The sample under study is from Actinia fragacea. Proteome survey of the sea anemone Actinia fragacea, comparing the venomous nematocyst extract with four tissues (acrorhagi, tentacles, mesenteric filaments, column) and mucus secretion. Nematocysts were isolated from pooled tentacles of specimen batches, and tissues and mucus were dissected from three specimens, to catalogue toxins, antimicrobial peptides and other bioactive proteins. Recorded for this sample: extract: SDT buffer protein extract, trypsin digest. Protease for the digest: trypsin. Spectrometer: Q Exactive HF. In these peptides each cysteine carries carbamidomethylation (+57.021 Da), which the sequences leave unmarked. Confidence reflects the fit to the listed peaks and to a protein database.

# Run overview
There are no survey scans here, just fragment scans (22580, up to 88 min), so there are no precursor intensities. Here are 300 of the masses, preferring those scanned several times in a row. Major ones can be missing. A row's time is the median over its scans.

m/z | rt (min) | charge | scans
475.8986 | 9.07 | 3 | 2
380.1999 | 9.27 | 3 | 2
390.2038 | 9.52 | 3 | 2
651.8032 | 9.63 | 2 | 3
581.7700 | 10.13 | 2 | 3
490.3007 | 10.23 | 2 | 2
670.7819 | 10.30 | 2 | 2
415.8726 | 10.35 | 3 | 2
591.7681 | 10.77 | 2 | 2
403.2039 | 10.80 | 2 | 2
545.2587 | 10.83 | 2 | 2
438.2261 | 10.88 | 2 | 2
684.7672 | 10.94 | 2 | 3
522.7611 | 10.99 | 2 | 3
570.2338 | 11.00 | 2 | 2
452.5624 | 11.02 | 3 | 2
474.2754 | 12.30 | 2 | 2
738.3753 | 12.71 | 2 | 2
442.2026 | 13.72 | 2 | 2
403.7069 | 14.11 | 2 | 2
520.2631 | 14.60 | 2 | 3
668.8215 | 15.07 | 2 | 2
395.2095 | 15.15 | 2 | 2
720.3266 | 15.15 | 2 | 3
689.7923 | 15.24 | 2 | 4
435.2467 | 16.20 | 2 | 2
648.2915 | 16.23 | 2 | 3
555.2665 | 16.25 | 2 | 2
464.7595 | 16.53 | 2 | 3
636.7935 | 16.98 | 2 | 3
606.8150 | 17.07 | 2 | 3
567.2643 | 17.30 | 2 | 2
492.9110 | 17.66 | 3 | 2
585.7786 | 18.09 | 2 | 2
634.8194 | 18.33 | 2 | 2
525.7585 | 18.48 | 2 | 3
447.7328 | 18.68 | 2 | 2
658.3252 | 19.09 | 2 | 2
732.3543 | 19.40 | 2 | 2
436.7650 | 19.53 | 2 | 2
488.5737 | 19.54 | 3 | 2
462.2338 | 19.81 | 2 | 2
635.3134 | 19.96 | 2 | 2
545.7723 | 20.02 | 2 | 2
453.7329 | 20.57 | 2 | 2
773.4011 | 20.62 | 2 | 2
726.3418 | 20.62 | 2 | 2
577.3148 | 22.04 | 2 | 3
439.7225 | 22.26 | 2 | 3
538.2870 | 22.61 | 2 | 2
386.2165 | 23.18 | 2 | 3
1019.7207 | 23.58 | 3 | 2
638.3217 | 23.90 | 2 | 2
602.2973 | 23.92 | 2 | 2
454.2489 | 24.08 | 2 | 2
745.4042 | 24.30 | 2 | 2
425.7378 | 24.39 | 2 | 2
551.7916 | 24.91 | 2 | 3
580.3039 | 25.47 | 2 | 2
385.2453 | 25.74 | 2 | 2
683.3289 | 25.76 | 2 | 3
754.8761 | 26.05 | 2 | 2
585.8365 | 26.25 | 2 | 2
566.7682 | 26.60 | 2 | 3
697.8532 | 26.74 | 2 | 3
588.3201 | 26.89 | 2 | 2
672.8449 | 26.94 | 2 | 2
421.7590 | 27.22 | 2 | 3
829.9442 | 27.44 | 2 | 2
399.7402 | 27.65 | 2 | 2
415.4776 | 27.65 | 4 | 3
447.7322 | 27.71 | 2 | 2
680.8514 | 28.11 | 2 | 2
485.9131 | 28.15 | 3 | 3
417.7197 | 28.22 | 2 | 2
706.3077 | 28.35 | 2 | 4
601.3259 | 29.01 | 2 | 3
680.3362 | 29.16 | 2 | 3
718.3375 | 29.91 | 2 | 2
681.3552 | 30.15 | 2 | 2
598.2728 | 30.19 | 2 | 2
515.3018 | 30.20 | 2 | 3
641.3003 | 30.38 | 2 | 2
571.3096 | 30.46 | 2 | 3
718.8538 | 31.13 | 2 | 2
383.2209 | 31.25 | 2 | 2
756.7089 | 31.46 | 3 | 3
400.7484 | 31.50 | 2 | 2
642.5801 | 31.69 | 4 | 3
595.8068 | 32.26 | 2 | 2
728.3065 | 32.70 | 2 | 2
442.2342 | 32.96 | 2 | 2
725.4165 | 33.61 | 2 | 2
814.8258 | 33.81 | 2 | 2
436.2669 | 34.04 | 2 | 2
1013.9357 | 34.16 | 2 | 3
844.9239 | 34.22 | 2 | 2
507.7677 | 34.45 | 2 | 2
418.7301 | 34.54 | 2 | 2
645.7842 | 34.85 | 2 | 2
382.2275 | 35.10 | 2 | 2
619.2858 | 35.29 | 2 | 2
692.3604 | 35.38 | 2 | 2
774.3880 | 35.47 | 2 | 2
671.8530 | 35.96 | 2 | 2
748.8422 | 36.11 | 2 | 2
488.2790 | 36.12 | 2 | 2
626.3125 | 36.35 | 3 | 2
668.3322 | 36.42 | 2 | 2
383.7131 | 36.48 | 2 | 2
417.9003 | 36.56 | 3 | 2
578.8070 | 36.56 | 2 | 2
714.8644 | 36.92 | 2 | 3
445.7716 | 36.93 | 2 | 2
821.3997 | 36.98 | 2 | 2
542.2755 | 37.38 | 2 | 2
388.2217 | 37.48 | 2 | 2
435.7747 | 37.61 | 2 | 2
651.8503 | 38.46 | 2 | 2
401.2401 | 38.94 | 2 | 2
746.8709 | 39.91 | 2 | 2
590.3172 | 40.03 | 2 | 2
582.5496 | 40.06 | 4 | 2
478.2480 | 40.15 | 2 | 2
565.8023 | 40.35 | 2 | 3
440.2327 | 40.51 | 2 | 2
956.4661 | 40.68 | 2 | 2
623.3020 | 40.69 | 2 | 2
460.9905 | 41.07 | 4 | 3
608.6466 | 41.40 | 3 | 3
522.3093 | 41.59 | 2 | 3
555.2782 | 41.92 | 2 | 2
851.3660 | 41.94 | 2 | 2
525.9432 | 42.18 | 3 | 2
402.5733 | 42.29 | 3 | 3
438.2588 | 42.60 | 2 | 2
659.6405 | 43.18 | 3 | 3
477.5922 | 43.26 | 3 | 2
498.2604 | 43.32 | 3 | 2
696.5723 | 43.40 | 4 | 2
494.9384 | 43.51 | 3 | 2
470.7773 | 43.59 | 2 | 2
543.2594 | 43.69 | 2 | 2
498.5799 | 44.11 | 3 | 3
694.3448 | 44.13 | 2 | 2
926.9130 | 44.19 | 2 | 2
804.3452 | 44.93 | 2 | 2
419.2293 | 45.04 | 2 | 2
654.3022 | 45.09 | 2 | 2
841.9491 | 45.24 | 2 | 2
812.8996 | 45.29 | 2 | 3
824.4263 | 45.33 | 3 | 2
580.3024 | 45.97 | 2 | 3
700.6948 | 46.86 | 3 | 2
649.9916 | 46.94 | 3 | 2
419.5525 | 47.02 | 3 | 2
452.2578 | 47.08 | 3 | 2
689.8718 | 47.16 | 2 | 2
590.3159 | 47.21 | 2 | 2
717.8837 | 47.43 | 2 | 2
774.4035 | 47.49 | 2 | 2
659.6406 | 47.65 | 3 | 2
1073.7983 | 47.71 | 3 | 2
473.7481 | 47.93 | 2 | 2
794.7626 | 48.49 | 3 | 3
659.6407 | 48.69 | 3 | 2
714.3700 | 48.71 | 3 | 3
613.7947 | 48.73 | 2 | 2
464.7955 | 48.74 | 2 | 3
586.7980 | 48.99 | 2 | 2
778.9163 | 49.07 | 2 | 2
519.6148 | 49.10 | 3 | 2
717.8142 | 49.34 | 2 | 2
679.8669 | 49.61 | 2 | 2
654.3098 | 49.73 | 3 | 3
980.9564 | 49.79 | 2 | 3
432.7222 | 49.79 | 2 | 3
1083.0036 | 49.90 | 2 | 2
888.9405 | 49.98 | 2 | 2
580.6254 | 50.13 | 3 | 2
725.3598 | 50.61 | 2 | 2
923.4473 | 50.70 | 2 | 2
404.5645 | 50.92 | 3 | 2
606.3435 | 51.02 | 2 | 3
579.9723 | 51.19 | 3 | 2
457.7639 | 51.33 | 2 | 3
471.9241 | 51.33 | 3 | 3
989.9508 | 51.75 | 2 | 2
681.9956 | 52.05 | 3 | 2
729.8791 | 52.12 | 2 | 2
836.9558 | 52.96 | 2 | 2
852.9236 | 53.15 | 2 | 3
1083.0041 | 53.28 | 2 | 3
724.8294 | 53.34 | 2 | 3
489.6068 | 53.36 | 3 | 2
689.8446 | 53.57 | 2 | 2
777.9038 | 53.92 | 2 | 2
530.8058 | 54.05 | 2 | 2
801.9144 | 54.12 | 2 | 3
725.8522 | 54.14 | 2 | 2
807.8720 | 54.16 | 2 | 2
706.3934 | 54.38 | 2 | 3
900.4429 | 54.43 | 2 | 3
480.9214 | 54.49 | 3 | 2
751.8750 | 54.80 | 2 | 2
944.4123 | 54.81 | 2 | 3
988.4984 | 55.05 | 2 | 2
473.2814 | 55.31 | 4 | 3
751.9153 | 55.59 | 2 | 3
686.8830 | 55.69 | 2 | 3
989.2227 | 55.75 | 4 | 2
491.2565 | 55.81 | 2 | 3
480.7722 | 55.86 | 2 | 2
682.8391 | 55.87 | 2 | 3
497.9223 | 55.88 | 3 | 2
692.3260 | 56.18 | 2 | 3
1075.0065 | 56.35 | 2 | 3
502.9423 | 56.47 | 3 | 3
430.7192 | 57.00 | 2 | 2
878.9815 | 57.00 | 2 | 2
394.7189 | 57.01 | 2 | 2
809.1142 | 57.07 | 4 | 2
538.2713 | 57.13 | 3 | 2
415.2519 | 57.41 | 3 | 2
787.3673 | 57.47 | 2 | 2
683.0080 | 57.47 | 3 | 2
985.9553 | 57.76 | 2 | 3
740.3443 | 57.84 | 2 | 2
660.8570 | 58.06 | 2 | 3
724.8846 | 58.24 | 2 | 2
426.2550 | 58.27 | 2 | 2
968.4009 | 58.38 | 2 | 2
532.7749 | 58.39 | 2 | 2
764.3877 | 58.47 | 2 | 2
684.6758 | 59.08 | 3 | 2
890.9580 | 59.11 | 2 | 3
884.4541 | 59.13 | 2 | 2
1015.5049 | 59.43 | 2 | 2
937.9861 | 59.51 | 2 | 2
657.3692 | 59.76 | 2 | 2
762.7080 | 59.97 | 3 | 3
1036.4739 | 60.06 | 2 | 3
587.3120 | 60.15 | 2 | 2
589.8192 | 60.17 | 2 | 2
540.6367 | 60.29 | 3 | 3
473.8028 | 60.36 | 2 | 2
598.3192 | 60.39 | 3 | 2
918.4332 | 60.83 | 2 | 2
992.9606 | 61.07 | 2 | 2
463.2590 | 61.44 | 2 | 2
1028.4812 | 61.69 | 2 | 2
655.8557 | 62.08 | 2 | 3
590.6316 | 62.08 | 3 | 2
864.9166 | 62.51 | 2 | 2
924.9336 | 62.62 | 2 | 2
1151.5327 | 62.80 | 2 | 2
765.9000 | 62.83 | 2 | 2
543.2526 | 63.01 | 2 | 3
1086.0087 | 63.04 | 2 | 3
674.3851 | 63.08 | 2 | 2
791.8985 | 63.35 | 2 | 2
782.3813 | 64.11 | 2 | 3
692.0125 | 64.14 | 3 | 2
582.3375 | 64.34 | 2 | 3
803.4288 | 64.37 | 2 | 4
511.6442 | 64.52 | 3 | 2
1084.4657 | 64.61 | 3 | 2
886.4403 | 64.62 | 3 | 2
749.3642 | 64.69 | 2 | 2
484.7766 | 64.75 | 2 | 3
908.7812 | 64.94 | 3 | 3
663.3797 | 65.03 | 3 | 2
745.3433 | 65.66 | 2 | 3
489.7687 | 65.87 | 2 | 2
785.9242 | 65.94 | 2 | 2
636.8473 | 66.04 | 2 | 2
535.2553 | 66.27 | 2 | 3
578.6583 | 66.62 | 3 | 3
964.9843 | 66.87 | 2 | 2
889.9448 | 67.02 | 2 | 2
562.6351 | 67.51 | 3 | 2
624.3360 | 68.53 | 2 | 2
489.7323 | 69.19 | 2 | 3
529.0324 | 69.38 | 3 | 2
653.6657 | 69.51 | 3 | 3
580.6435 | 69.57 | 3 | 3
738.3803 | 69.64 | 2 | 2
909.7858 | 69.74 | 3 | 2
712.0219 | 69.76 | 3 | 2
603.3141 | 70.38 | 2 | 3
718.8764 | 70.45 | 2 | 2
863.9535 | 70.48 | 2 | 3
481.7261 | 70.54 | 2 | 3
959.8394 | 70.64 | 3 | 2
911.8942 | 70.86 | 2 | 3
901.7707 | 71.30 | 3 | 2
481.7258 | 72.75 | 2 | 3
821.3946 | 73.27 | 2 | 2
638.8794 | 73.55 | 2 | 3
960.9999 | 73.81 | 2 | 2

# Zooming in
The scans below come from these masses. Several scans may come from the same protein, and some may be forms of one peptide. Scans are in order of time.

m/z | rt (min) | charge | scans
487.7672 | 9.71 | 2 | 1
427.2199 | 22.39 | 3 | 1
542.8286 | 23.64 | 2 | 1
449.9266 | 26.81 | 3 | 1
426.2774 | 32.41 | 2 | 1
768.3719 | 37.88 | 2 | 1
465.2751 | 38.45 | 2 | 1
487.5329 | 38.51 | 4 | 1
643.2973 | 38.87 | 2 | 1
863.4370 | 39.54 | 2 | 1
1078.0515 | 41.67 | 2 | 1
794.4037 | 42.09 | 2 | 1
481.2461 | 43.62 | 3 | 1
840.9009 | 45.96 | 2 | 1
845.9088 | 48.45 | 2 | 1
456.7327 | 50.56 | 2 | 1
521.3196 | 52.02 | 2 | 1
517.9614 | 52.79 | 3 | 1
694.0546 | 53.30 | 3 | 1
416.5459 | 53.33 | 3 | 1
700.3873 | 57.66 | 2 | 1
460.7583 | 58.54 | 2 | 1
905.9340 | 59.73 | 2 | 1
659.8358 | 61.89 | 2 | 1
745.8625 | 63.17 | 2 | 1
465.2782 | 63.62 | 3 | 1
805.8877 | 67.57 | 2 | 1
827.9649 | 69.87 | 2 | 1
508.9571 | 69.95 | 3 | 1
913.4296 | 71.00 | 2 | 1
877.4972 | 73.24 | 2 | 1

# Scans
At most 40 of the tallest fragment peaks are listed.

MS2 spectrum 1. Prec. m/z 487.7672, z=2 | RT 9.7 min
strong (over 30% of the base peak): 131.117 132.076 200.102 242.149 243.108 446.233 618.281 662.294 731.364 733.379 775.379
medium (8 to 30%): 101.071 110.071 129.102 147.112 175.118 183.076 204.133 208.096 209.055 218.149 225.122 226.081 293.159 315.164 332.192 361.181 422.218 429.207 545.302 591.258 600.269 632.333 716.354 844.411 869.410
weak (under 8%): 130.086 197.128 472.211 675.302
Interpretation: LQTSVNQGK
Assignment confidence: very strong, 99%
Interpreted peaks:
101.071 imm(Q)
129.102 y(1)-H2O
130.086 y(1)-NH3
147.112 y(1)
204.133 y(2)
225.122 b(2)-NH3
242.149 b(2)
315.164 y(3)-NH3
332.192 y(3)
422.218 y(8)-H2O²⁺
429.207 y(4)-NH3
446.233 y(4)
545.302 y(5)
632.333 y(6)
716.354 y(7)-NH3
733.379 y(7)
844.411 y(8)-NH3

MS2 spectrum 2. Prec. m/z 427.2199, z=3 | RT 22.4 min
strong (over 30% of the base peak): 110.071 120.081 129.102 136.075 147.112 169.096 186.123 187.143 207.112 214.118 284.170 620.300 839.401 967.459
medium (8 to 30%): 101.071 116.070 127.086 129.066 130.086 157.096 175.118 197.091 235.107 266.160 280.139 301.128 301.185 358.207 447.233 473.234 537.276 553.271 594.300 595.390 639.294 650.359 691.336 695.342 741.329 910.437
Interpretation: VNVGAGSTFYHK
Assignment confidence: very strong, 99%
Interpreted peaks:
101.071 int GA-CO
110.071 imm(H)
120.081 imm(F)
129.066 int GA
129.102 y(1)-H2O
130.086 y(1)-NH3
136.075 imm(Y)
147.112 y(1)
157.096 int VG
186.123 a(2)
197.091 b(2)-NH3
214.118 b(2)
266.160 y(2)-H2O
284.170 y(2)
301.128 int YH
447.233 y(3)
594.300 y(4)
695.342 y(5)
839.401 y(7)
910.437 y(8)
967.459 y(9)

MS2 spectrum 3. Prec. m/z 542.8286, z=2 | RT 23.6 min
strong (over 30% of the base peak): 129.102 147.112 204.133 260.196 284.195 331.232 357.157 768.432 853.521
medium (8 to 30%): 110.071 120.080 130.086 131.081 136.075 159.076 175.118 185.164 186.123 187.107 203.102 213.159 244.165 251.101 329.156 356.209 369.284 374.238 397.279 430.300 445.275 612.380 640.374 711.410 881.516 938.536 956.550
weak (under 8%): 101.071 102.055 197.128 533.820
Interpretation: RGDIVVAGIGK
Assignment confidence: very strong, 99%
Interpreted peaks:
129.102 y(1)-H2O
130.086 y(1)-NH3
147.112 y(1)
185.164 int IV-CO
186.123 y(2)-H2O
187.107 y(2)-NH3
204.133 y(2)
213.159 int IV
329.156 b(3)
356.209 b(7)²⁺
374.238 y(4)
445.275 y(5)
533.820 p-H2O²⁺
612.380 a(6)
640.374 b(6)
711.410 b(7)
768.432 b(8)
853.521 a(9)
881.516 b(9)
938.536 b(10)

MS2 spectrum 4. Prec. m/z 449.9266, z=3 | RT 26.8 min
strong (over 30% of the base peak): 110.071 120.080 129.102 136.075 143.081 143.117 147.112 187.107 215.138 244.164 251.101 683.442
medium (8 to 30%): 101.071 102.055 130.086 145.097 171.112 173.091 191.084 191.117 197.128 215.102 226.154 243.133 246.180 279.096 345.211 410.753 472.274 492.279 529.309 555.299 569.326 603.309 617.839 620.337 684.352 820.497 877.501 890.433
Interpretation: IEEGVHPQIVVK
Assignment confidence: very strong, 99%
Interpreted peaks:
101.071 imm(Q)
102.055 imm(E)
110.071 imm(H)
129.102 y(1)-H2O
130.086 y(1)-NH3
147.112 y(1)
215.138 a(2)
243.133 b(2)
246.180 y(2)
410.753 y(7)²⁺
617.839 y(11)²⁺
683.442 y(6)
820.497 y(7)
890.433 b(8)

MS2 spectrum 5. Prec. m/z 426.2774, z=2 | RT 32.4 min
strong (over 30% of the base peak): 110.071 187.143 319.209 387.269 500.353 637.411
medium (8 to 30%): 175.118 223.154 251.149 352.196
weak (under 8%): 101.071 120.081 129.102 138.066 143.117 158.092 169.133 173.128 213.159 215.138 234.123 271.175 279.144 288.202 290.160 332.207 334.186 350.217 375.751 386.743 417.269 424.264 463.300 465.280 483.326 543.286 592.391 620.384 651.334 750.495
Interpretation: TLHLVLR
Assignment confidence: very strong, 99%
Interpreted peaks:
110.071 imm(H)
158.092 y(1)-NH3
175.118 y(1)
187.143 a(2)
213.159 int LV
215.138 b(2)
223.154 int LH-CO
251.149 int LH
271.175 y(2)-NH3
288.202 y(2)
319.209 y(5)²⁺
334.186 b(3)-H2O
350.217 int HLV
352.196 b(3)
375.751 y(6)²⁺
387.269 y(3)
417.269 p-H2O²⁺
463.300 int LHLV
465.280 b(4)
483.326 y(4)-NH3
500.353 y(4)
620.384 y(5)-NH3
637.411 y(5)
750.495 y(6)

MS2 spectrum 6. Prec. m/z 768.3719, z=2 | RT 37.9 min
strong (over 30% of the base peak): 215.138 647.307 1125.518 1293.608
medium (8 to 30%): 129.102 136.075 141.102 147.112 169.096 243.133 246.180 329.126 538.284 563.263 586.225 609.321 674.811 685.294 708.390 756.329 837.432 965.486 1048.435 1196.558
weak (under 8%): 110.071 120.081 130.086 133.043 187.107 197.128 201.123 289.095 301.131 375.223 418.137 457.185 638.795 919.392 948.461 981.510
Interpretation: EIPACQEVAYEVK
Assignment confidence: very strong, 99%
Interpreted peaks:
129.102 y(1)-H2O
130.086 y(1)-NH3
133.043 imm(C(cam))
136.075 imm(Y)
141.102 int PA-CO
147.112 y(1)
169.096 int PA
215.138 a(2)
243.133 b(2)
246.180 y(2)
289.095 int CQ
329.126 int PAC
375.223 y(3)
418.137 int CQE
457.185 int PACQ
538.284 y(4)
563.263 y(9)²⁺
586.225 int PACQE
609.321 y(5)
638.795 y(11)-NH3²⁺
647.307 y(11)²⁺
685.294 int PACQEV
708.390 y(6)
837.432 y(7)
948.461 y(8)-NH3
965.486 y(8)
1125.518 y(9)
1196.558 y(10)
1293.608 y(11)

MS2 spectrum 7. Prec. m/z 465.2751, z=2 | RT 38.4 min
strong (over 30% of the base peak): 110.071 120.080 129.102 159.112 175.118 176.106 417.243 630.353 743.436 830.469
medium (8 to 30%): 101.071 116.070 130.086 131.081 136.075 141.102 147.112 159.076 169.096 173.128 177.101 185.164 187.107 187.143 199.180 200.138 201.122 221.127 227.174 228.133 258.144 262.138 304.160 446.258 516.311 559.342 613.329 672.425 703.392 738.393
Interpretation: VSLNVLER
Assignment confidence: very strong, 99%
Interpreted peaks:
159.112 a(2)
169.096 b(2)-H2O
173.128 int SL-CO
175.118 y(1)
187.107 b(2)
200.138 int LN-CO
201.122 int SL
228.133 int LN
304.160 y(2)
417.243 y(3)
516.311 y(4)
613.329 y(5)-NH3
630.353 y(5)
738.393 b(7)-NH3
743.436 y(6)
830.469 y(7)

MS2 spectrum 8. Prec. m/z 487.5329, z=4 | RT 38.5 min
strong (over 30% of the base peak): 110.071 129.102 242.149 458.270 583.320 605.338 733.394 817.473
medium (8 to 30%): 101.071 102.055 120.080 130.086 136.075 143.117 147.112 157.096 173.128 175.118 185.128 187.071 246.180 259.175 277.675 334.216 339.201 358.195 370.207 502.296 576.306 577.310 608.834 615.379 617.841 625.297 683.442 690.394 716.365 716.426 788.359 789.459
Against scan 4, the neutral mass is about 599.34 Da heavier. Recurring here: that scan's y(1), y(2), y(6) and y(11)²⁺.
Interpretation: QVKPFIEEGVHPQIVVK
Assignment confidence: strong, 90%
Interpreted peaks:
101.071 a(1)
102.055 imm(E)
110.071 imm(H)
120.080 imm(F)
129.102 y(1)-H2O
130.086 y(1)-NH3
147.112 y(1)
173.128 y(3)²⁺
246.180 y(2)
339.201 b(3)-NH3
583.320 b(5)-NH3
608.834 y(11)-H2O²⁺
617.841 y(11)²⁺
683.442 y(6)

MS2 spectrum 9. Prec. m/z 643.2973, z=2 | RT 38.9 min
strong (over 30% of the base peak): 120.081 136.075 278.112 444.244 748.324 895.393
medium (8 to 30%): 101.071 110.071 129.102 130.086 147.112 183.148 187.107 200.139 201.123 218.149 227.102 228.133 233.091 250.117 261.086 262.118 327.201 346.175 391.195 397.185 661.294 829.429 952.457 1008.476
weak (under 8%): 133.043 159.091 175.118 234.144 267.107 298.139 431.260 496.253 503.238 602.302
Interpretation: YNIFSGCPEAK
Assignment confidence: very strong, 99%
Interpreted peaks:
120.081 imm(F)
129.102 y(1)-H2O
130.086 y(1)-NH3
133.043 imm(C(cam))
136.075 imm(Y)
147.112 y(1)
200.139 y(2)-H2O
201.123 y(2)-NH3
218.149 y(2)
227.102 int PE
228.133 int NI
250.117 a(2)
261.086 b(2)-NH3
278.112 b(2)
298.139 int PEA
391.195 b(3)
444.244 y(4)
661.294 y(6)
748.324 y(7)
895.393 y(8)
1008.476 y(9)

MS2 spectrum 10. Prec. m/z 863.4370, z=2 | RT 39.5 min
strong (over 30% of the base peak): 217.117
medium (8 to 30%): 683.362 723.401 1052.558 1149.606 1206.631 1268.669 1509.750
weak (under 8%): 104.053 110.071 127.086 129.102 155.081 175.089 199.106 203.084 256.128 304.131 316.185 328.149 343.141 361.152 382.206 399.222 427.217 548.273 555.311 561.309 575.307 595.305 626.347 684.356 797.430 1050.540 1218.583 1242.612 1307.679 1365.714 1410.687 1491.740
Interpretation: MATGPPGTLEKPTEVPT
Assignment confidence: strong, 90%
Interpreted peaks:
104.053 imm(M)
127.086 int GP-CO
155.081 int GP
175.089 a(2)
199.106 y(2)-H2O
203.084 b(2)
217.117 y(2)
256.128 int TGP
304.131 b(3)
316.185 y(3)
328.149 int PTE
343.141 b(4)-H2O
361.152 b(4)
427.217 y(4)-H2O
595.305 int PPGTLE
626.347 int PGTLEK
683.362 y(13)²⁺
1268.669 y(12)
1365.714 y(13)
1410.687 b(14)
1491.740 b(15)-H2O
1509.750 b(15)

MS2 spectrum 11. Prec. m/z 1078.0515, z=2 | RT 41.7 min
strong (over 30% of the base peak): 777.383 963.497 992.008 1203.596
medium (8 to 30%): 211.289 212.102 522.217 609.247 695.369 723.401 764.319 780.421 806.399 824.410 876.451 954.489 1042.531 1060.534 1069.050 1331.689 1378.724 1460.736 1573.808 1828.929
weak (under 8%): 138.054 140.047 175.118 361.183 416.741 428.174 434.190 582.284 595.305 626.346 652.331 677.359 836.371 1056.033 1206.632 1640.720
Interpretation: ATGPPGTLEKPTEVPTAFGER
Assignment confidence: very strong, 99%
Interpreted peaks:
175.118 y(1)
212.102 b(3)-H2O
361.183 y(3)
582.284 b(7)
595.305 int PPGTLE
626.346 int PGTLEK
677.359 b(8)-H2O
695.369 b(8)
777.383 y(7)
806.399 b(9)-H2O
824.410 b(9)
876.451 y(8)
954.489 y(18)-H2O²⁺
963.497 y(18)²⁺
992.008 y(19)²⁺
1042.531 y(20)²⁺
1069.050 p-H2O²⁺
1203.596 y(11)
1331.689 y(12)
1378.724 b(14)
1460.736 y(13)
1573.808 y(14)
1828.929 y(17)

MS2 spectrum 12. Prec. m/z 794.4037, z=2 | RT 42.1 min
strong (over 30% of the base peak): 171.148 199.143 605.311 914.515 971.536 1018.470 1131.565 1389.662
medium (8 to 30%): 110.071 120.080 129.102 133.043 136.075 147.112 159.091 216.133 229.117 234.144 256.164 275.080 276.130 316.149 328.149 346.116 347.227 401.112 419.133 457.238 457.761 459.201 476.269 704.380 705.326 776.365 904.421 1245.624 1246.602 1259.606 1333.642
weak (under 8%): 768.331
Interpretation: VVGSNCGPIVEELSK
Assignment confidence: very strong, 99%
Interpreted peaks:
129.102 y(1)-H2O
133.043 imm(C(cam))
147.112 y(1)
171.148 a(2)
199.143 b(2)
216.133 y(2)-H2O
229.117 int VE
234.144 y(2)
256.164 b(3)
275.080 int NC
347.227 y(3)
419.133 int GSNC
457.238 b(5)
457.761 y(8)²⁺
476.269 y(4)
605.311 y(5)
704.380 y(6)
914.515 y(8)
971.536 y(9)
1131.565 y(10)
1389.662 y(13)

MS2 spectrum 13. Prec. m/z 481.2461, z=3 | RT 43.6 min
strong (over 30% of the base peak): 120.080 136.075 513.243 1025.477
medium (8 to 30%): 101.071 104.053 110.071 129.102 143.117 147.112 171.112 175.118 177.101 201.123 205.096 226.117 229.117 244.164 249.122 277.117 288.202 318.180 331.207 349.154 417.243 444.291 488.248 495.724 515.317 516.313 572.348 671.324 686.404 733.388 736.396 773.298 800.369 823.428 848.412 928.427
Interpretation: IGFVPQEDIMHR
Assignment confidence: very strong, 99%
Interpreted peaks:
101.071 imm(Q)
104.053 imm(M)
110.071 imm(H)
120.080 imm(F)
143.117 a(2)
171.112 b(2)
175.118 y(1)
177.101 int GF-CO
201.123 int DI-CO
205.096 int GF
226.117 int PQ
229.117 int DI
318.180 b(3)
417.243 b(4)
513.243 y(8)²⁺
671.324 y(5)
800.369 y(6)
928.427 y(7)
1025.477 y(8)

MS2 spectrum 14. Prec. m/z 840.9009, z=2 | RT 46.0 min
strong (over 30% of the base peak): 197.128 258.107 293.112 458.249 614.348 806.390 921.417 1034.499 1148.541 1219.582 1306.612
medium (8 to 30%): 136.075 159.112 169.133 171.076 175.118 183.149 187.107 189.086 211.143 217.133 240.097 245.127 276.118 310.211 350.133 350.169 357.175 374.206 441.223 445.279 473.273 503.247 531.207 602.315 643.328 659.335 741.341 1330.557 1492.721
Interpretation: STSVSANIDYGQPWR
Assignment confidence: very strong, 99%
Interpreted peaks:
136.075 imm(Y)
159.112 int SV-CO
171.076 b(2)-H2O
175.118 y(1)
187.107 int SV
189.086 b(2)
258.107 b(3)-H2O
276.118 b(3)
357.175 b(4)-H2O
441.223 y(3)-NH3
458.249 y(3)
643.328 y(5)
806.390 y(6)
921.417 y(7)
1034.499 y(8)
1148.541 y(9)
1219.582 y(10)
1306.612 y(11)
1492.721 y(13)

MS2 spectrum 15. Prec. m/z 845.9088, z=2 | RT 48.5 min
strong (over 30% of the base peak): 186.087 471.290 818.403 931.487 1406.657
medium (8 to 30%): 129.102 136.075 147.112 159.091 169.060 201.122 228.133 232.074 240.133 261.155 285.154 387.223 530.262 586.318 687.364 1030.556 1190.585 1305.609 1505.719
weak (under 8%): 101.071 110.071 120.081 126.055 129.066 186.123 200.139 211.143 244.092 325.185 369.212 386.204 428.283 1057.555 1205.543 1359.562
Interpretation: GQVTDCVLMTDPINK
Assignment confidence: very strong, 99%
Interpreted peaks:
101.071 imm(Q)
129.102 y(1)-H2O
147.112 y(1)
169.060 b(2)-NH3
186.087 b(2)
200.139 int QV-CO
201.122 int VT
211.143 int PI
228.133 int QV
261.155 y(2)
285.154 b(3)
325.185 int PIN
386.204 b(4)
471.290 y(4)
586.318 y(5)
687.364 y(6)
818.403 y(7)
931.487 y(8)
1030.556 y(9)
1190.585 y(10)
1305.609 y(11)
1406.657 y(12)
1505.719 y(13)

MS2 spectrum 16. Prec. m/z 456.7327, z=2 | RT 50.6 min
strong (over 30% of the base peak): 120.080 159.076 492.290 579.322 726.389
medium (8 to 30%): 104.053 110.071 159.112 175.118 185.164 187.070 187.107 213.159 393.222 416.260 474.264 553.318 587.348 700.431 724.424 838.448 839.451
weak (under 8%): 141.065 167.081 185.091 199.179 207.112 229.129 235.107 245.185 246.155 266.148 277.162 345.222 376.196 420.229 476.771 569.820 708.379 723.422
Interpretation: DAFSVFAR
Assignment confidence: very strong, 99%
Interpreted peaks:
120.080 imm(F)
159.076 a(2)
159.112 int SV-CO
175.118 y(1)
187.070 b(2)
187.107 int SV
207.112 int FS-CO
229.129 y(2)-NH3
235.107 int FS
246.155 y(2)
376.196 y(3)-NH3
393.222 y(3)
492.290 y(4)
579.322 y(5)
708.379 y(6)-H2O
726.389 y(6)

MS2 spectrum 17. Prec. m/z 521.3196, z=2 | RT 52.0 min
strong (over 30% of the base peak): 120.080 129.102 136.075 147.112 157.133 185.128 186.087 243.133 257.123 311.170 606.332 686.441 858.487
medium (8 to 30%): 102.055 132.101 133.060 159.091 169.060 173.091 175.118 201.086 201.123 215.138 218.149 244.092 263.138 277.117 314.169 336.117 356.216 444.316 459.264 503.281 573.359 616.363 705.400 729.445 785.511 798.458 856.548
Interpretation: ANAVIELLAK
Assignment confidence: very strong, 99%
Interpreted peaks:
102.055 imm(E)
129.102 y(1)-H2O
147.112 y(1)
169.060 b(2)-NH3
186.087 b(2)
201.123 y(2)-NH3
218.149 y(2)
257.123 b(3)
356.216 int IEL
444.316 y(4)
573.359 y(5)
686.441 y(6)
785.511 y(7)
856.548 y(8)

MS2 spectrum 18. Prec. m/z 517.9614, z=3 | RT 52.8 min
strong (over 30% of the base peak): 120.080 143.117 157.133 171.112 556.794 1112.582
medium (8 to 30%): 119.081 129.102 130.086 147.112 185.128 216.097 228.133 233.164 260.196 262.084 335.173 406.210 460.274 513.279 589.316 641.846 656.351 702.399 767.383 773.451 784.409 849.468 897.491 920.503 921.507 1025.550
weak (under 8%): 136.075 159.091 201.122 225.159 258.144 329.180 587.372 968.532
Interpretation: VAVGISGAIQHLAGMK
Assignment confidence: very strong, 99%
Interpreted peaks:
129.102 y(1)-H2O
130.086 y(1)-NH3
143.117 a(2)
147.112 y(1)
157.133 int AI-CO
171.112 b(2)
185.128 int AI
201.122 int IS
216.097 int SGA
228.133 int AVG
258.144 int GIS
329.180 int ISGA
335.173 y(3)
406.210 y(4)
513.279 y(10)²⁺
556.794 y(11)²⁺
641.846 y(13)²⁺
656.351 y(6)
767.383 y(7)-NH3
784.409 y(7)
897.491 y(8)
968.532 y(9)
1025.550 y(10)
1112.582 y(11)

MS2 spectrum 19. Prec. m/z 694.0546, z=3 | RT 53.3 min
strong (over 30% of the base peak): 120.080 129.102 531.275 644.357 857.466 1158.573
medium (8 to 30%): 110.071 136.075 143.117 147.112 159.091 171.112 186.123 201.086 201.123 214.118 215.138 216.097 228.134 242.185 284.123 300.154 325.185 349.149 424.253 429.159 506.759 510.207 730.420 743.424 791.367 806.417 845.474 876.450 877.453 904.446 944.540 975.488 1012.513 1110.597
Interpretation: IKPGAVVIDCGINVIPDATK
Assignment confidence: strong, 90%
Interpreted peaks:
129.102 y(1)-H2O
147.112 y(1)
228.134 int GAV
242.185 b(2)
284.123 int PDA
325.185 int PGAV
424.253 int NVIP
531.275 y(5)
644.357 y(6)
743.424 y(7)
857.466 y(8)
1110.597 b(11)

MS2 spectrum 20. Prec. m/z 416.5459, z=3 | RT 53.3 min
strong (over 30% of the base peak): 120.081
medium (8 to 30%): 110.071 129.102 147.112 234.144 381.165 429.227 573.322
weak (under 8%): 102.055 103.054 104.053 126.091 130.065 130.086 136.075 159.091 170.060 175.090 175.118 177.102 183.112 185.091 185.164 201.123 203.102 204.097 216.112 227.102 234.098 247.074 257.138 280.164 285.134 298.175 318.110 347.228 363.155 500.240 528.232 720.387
Interpretation: FGWHFPELSK
Assignment confidence: very strong, 99%
Interpreted peaks:
102.055 imm(E)
110.071 imm(H)
120.081 imm(F)
129.102 y(1)-H2O
130.086 y(1)-NH3
147.112 y(1)
159.091 imm(W)
177.102 a(2)
183.112 int LS-H2O
201.123 int LS
227.102 int PE
234.144 y(2)
257.138 int HF-CO
285.134 int HF
347.228 y(3)
381.165 int GWH
429.227 y(7)²⁺
500.240 a(4)
528.232 b(4)
573.322 y(5)
720.387 y(6)

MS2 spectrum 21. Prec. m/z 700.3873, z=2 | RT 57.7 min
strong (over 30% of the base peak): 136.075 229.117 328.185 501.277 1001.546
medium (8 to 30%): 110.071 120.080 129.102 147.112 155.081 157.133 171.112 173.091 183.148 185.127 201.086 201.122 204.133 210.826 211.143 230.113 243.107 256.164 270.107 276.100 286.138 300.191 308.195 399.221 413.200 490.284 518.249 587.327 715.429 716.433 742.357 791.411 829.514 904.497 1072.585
Interpretation: LDVAPLSDVTEIK
Assignment confidence: very strong, 99%
Interpreted peaks:
129.102 y(1)-H2O
147.112 y(1)
171.112 int VA
183.148 int PL-CO
201.122 a(2)
211.143 int PL
229.117 b(2)
286.138 int DVA
300.191 a(3)
328.185 b(3)
399.221 b(4)
413.200 int PLSD
490.284 y(4)
501.277 y(9)²⁺
791.411 y(7)
904.497 y(8)
1001.546 y(9)
1072.585 y(10)

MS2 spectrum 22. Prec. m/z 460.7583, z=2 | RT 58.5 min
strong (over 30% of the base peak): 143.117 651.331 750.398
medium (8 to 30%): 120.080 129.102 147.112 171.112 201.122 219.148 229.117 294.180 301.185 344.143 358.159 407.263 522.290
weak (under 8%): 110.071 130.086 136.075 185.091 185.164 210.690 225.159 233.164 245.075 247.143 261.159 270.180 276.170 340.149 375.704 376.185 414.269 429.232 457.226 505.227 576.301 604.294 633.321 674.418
Interpretation: GLVEDLFK
Assignment confidence: very strong, 99%
Interpreted peaks:
120.080 imm(F)
129.102 y(1)-H2O
130.086 y(1)-NH3
143.117 a(2)
147.112 y(1)
171.112 b(2)
201.122 int VE-CO
229.117 int VE
233.164 int LF-CO
245.075 int ED
261.159 int LF
270.180 b(3)
276.170 y(2)-H2O
294.180 y(2)
340.149 int EDL-H2O
344.143 int VED
358.159 int EDL
375.704 y(6)²⁺
376.185 int DLF
407.263 y(3)
457.226 int LVED
505.227 int EDLF
522.290 y(4)
633.321 y(5)-H2O
651.331 y(5)
750.398 y(6)

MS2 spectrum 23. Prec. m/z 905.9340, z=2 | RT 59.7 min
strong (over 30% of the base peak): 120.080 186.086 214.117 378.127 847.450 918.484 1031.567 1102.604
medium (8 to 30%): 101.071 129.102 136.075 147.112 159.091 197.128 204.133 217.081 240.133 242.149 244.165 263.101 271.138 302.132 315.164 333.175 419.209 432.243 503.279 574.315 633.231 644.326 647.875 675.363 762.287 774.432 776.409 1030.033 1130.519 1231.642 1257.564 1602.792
Interpretation: FDDTTEALAATTAAVEGK
Assignment confidence: strong, 90%
Interpreted peaks:
120.080 imm(F)
129.102 y(1)-H2O
147.112 y(1)
204.133 y(2)
217.081 int DT
242.149 int AAV
263.101 b(2)
302.132 int TEA
315.164 y(3)-H2O
333.175 y(3)
378.127 b(3)
432.243 y(4)
503.279 y(5)
574.315 y(6)
675.363 y(7)
762.287 b(7)-H2O
776.409 y(8)
847.450 y(9)
918.484 y(10)
1031.567 y(11)
1102.604 y(12)
1231.642 y(13)

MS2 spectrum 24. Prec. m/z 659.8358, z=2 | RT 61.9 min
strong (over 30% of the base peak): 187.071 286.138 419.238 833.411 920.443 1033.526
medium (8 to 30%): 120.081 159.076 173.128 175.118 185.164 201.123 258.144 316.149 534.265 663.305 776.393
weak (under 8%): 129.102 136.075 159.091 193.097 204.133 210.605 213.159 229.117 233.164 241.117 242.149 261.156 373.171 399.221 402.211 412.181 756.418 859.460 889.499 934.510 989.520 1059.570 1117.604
Interpretation: DAVISGIEDPFR
Assignment confidence: very strong, 99%
Interpreted peaks:
120.081 imm(F)
159.076 a(2)
173.128 int IS-CO
175.118 y(1)
185.164 int VI-CO
187.071 b(2)
201.123 int IS
213.159 int VI
258.144 a(3)
286.138 b(3)
399.221 b(4)
402.211 y(3)-NH3
419.238 y(3)
534.265 y(4)
663.305 y(5)
776.393 y(6)
833.411 y(7)
920.443 y(8)
1033.526 y(9)

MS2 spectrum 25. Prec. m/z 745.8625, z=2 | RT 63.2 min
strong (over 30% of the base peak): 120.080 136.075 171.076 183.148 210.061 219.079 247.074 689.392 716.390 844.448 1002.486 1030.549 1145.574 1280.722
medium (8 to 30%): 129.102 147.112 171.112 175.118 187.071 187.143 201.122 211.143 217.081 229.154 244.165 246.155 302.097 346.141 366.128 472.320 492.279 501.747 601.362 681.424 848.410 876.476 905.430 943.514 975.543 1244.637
Interpretation: DMVDSVQDELLAR
Assignment confidence: very strong, 99%
Interpreted peaks:
175.118 y(1)
219.079 a(2)
246.155 y(2)
247.074 b(2)
346.141 b(3)
472.320 y(4)
601.362 y(5)
716.390 y(6)
844.448 y(7)
943.514 y(8)
1030.549 y(9)
1145.574 y(10)
1244.637 y(11)

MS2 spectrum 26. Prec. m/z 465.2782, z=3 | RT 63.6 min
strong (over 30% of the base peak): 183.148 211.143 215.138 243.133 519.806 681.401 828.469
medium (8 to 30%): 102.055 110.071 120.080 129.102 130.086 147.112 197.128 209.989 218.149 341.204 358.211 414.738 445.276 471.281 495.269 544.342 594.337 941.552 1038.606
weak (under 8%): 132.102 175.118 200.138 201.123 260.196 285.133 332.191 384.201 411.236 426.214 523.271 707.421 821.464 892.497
Interpretation: IEIPLFHVLNAK
Assignment confidence: very strong, 99%
Interpreted peaks:
102.055 imm(E)
110.071 imm(H)
120.080 imm(F)
129.102 y(1)-H2O
130.086 y(1)-NH3
147.112 y(1)
183.148 int IP-CO
200.138 y(2)-H2O
201.123 y(2)-NH3
211.143 int IP
215.138 a(2)
218.149 y(2)
243.133 b(2)
285.133 int FH
332.191 y(3)
341.204 y(6)²⁺
358.211 int PLF
384.201 int FHV
414.738 y(7)²⁺
445.276 y(4)
471.281 y(8)²⁺
495.269 int PLFH
519.806 y(9)²⁺
544.342 y(5)
594.337 int PLFHV
681.401 y(6)
707.421 int PLFHVL
828.469 y(7)
941.552 y(8)
1038.606 y(9)

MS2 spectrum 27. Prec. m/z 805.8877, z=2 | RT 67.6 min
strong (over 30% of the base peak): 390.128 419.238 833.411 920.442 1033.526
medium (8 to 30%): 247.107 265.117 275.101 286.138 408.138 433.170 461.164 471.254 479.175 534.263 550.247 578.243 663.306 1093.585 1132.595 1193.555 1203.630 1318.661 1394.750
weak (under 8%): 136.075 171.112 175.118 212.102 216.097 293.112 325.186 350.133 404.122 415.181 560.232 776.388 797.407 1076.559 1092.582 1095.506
Relative to scan 24, the neutral mass is about 292.10 Da heavier. Recurring here: that scan's y(1), y(3), y(4), y(5), y(6), y(7), y(8) and y(9). Moved by the same mass: that scan's b(2) to 479.175 (b(4) here), b(3) to 578.243 (b(5) here).
Interpretation: EYDAVISGIEDPFR
Assignment confidence: very strong, 99%
Interpreted peaks:
136.075 imm(Y)
171.112 int AV
175.118 y(1)
265.117 a(2)
275.101 b(2)-H2O
286.138 int DAV
293.112 b(2)
350.133 int YDA
390.128 b(3)-H2O
408.138 b(3)
415.181 int GIED
419.238 y(3)
461.164 b(4)-H2O
479.175 b(4)
534.263 y(4)
550.247 a(5)
560.232 b(5)-H2O
578.243 b(5)
663.306 y(5)
776.388 y(6)
833.411 y(7)
920.442 y(8)
1033.526 y(9)
1132.595 y(10)
1203.630 y(11)
1318.661 y(12)

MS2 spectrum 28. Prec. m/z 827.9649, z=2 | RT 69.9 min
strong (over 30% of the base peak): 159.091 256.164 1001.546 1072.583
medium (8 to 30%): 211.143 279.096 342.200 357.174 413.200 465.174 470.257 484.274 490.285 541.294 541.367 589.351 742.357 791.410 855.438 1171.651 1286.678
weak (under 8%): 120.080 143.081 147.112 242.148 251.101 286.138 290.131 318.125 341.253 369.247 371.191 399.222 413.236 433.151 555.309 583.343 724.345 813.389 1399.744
Relative to scan 21, the neutral mass is about 255.16 Da heavier. The peaks in common include scan 21's y(1), y(4), y(7), y(9) and y(10). Shifted by that mass: that scan's b(2) to 484.274 (b(5) here), b(3) to 583.343 (b(6) here).
Interpretation: AALLDVAPLSDVTEIK
Assignment confidence: very strong, 99%
Interpreted peaks:
143.081 b(2)
147.112 y(1)
211.143 int PL
256.164 b(3)
286.138 int DVA
341.253 a(4)
342.200 int LLD
369.247 b(4)
399.222 int LDVA
413.200 int PLSD
413.236 int ALLD
484.274 b(5)
490.285 y(4)
583.343 b(6)
589.351 y(5)
791.410 y(7)
1001.546 y(9)
1072.583 y(10)
1171.651 y(11)
1286.678 y(12)

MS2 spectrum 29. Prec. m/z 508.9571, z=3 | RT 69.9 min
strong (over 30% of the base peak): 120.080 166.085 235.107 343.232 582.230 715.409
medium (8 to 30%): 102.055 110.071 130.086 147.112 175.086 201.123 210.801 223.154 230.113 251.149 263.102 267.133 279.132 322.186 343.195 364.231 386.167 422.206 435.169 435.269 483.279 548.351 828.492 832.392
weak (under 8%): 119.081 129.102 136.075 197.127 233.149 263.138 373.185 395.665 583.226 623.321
Interpretation: DFIALHLPAGFPVK
Assignment confidence: strong, 90%
Interpreted peaks:
110.071 imm(H)
120.080 imm(F)
129.102 y(1)-H2O
130.086 y(1)-NH3
147.112 y(1)
197.127 int PV
223.154 int LH-CO
235.107 a(2)
251.149 int LH
263.102 b(2)
322.186 int ALH
343.232 y(3)
364.231 int LHL
373.185 int PAGF
435.269 int IALH
483.279 y(9)²⁺
715.409 y(7)
828.492 y(8)

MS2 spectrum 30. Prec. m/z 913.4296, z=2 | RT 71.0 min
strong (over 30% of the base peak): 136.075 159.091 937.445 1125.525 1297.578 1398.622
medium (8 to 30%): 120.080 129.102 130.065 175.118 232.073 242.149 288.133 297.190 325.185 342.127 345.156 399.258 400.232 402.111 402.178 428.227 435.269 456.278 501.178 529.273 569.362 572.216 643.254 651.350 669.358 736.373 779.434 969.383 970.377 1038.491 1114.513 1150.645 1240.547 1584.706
Interpretation: AGLWTGDSTSNWEFVR
Assignment confidence: very strong, 99%
Interpreted peaks:
120.080 imm(F)
159.091 imm(W)
175.118 y(1)
242.149 b(3)
288.133 int WT
345.156 int WTG
400.232 a(4)
428.227 b(4)
529.273 b(5)
736.373 y(5)
937.445 y(7)
1038.491 y(8)
1125.525 y(9)
1240.547 y(10)
1297.578 y(11)
1398.622 y(12)
1584.706 y(13)

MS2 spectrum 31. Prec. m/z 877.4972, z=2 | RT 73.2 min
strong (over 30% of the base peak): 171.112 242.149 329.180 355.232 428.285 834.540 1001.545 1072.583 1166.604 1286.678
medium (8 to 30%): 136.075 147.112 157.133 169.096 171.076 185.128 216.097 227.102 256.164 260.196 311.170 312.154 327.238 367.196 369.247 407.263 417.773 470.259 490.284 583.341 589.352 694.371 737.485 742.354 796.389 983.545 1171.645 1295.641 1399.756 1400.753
Compared with scan 28, the neutral mass is about 99.06 Da heavier. Recurring here: scan 28's y(1), y(4), y(5), y(9), y(10), y(11) and y(12). Shifted by that mass: that scan's b(2) to 242.149 (b(3) here), b(3) to 355.232 (b(4) here), b(5) to 583.341 (b(6) here).
Interpretation: VAALLDVAPLSDVTEIK
Assignment confidence: very strong, 99%
Interpreted peaks:
147.112 y(1)
157.133 int AL-CO
169.096 int AP
171.112 b(2)
185.128 int AL
242.149 b(3)
256.164 int AAL
260.196 y(2)
327.238 a(4)
355.232 b(4)
369.247 int AALL
490.284 y(4)
583.341 b(6)
589.352 y(5)
983.545 y(9)-H2O
1001.545 y(9)
1072.583 y(10)
1171.645 y(11)
1286.678 y(12)
1399.756 y(13)
1400.753 y(13)+i

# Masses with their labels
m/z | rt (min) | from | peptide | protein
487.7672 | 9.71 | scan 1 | LQTSVNQGK | alanine transaminase (A0A6P8ICA3)
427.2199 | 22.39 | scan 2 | VNVGAGSTFYHK | Chloride intracellular channel exc-4-like (A0A6P8IYY3)
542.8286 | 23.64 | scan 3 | RGDIVVAGIGK | C-1-tetrahydrofolate synthase, cytoplasmic (A0A6P8HH08)
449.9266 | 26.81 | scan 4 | IEEGVHPQIVVK | T-complex protein 1 subunit eta (A0A6P8IK41)
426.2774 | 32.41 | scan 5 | TLHLVLR | Ubiquitin-ribosomal protein eS31 fusion protein (A0A6P8IJS6)
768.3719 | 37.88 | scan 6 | EIPACQEVAYEVK | Dynein heavy chain 1, axonemal-like (A0A6P8HSI5)
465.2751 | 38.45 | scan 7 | VSLNVLER | C-1-tetrahydrofolate synthase, cytoplasmic (A0A6P8HH08)
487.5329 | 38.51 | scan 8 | QVKPFIEEGVHPQIVVK | T-complex protein 1 subunit eta (A0A6P8IK41)
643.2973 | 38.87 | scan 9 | YNIFSGCPEAK | T-complex protein 1 subunit eta (A0A6P8IK41)
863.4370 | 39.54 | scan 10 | MATGPPGTLEKPTEVPT | Cytochrome c oxidase subunit 5B, mitochondrial-like (A0A6P8HW62)
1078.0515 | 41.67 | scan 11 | ATGPPGTLEKPTEVPTAFGER | Cytochrome c oxidase subunit 5B, mitochondrial-like (A0A6P8HW62)
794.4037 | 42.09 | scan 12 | VVGSNCGPIVEELSK | Electron transfer flavoprotein subunit alpha (A0A6P8HXJ6)
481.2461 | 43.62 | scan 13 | IGFVPQEDIMHR | ABC transporter G family member 28-like (A0A6P8J271)
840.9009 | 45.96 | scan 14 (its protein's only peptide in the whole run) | STSVSANIDYGQPWR | Uncharacterized protein LOC116293809 (A0A6P8HL71) (rests on one peptide)
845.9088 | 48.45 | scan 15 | GQVTDCVLMTDPINK | Heterogeneous nuclear ribonucleoproteins A2/B1-like (A0A6P8H0W0)
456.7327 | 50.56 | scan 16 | DAFSVFAR | Plasminogen-like (A0A6P8ING9)
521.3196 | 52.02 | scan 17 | ANAVIELLAK | Dynein heavy chain 1, axonemal-like (A0A6P8HSI5)
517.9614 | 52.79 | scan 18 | VAVGISGAIQHLAGMK | Electron transfer flavoprotein subunit alpha (A0A6P8HXJ6)
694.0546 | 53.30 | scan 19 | IKPGAVVIDCGINVIPDATK | C-1-tetrahydrofolate synthase, cytoplasmic (A0A6P8HH08)
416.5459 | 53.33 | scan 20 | FGWHFPELSK | Nucleolar protein 58 (A0A6P8HWL4)
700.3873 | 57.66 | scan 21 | LDVAPLSDVTEIK | Electron transfer flavoprotein subunit alpha (A0A6P8HXJ6)
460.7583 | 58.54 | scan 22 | GLVEDLFK | Electron transfer flavoprotein subunit alpha (A0A6P8HXJ6)
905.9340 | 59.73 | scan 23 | FDDTTEALAATTAAVEGK | Nucleolar protein 58 (A0A6P8HWL4)
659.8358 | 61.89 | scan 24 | DAVISGIEDPFR | Cytochrome c oxidase subunit 5B, mitochondrial-like (A0A6P8HW62)
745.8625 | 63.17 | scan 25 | DMVDSVQDELLAR | DNA replication licensing factor MCM2 (A0A6P8J2B7)
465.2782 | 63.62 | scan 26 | IEIPLFHVLNAK | Ankyrin repeat domain-containing protein 13D-like (A0A6P8IB23)
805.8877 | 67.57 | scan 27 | EYDAVISGIEDPFR | Cytochrome c oxidase subunit 5B, mitochondrial-like (A0A6P8HW62)
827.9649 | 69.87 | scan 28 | AALLDVAPLSDVTEIK | Electron transfer flavoprotein subunit alpha (A0A6P8HXJ6)
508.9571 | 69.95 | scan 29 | DFIALHLPAGFPVK | Ankyrin repeat domain-containing protein 13D-like (A0A6P8IB23)
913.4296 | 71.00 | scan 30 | AGLWTGDSTSNWEFVR | Uncharacterized protein LOC116290231 (A0A6P8HK77)
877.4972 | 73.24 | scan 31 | VAALLDVAPLSDVTEIK | Electron transfer flavoprotein subunit alpha (A0A6P8HXJ6)

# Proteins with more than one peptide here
- Scans 3, 7 and 19: 3 peptides of C-1-tetrahydrofolate synthase, cytoplasmic (LOC116289095, A0A6P8HH08, Actinia tenebrosa). These scans cover residues 209-219, 228-247 and 356-363 of its 936 residues.
- Scans 4, 8 and 9: 3 peptides of T-complex protein 1 subunit eta (LOC116302200, A0A6P8IK41, Actinia tenebrosa). These scans cover residues 106-122 and 357-367 of its 546 residues.
- Scans 6 and 17: 2 peptides of Dynein heavy chain 1, axonemal-like (LOC116292441, A0A6P8HSI5, Actinia tenebrosa). These scans cover residues 123-132 and 371-383 of its 749 residues.
- Scans 10, 11, 24 and 27: 4 peptides of Cytochrome c oxidase subunit 5B, mitochondrial-like (LOC116293576, A0A6P8HW62, Actinia tenebrosa). These scans cover residues 58-71 and 74-95 of its 139 residues.
- Scans 12, 18, 21, 22, 28 and 31: 6 peptides of Electron transfer flavoprotein subunit alpha (LOC116297087, A0A6P8HXJ6, Actinia tenebrosa). These scans cover residues 63-77, 131-147, 285-300 and 323-330 of its 339 residues.
- Scans 20 and 23: 2 peptides of Nucleolar protein 58 (LOC116295942, A0A6P8HWL4, Actinia tenebrosa). These scans cover residues 50-67 and 188-197 of its 523 residues.
- Scans 26 and 29: 2 peptides of Ankyrin repeat domain-containing protein 13D-like (LOC116297790, A0A6P8IB23, Actinia tenebrosa). These scans cover residues 420-445 of its 634 residues.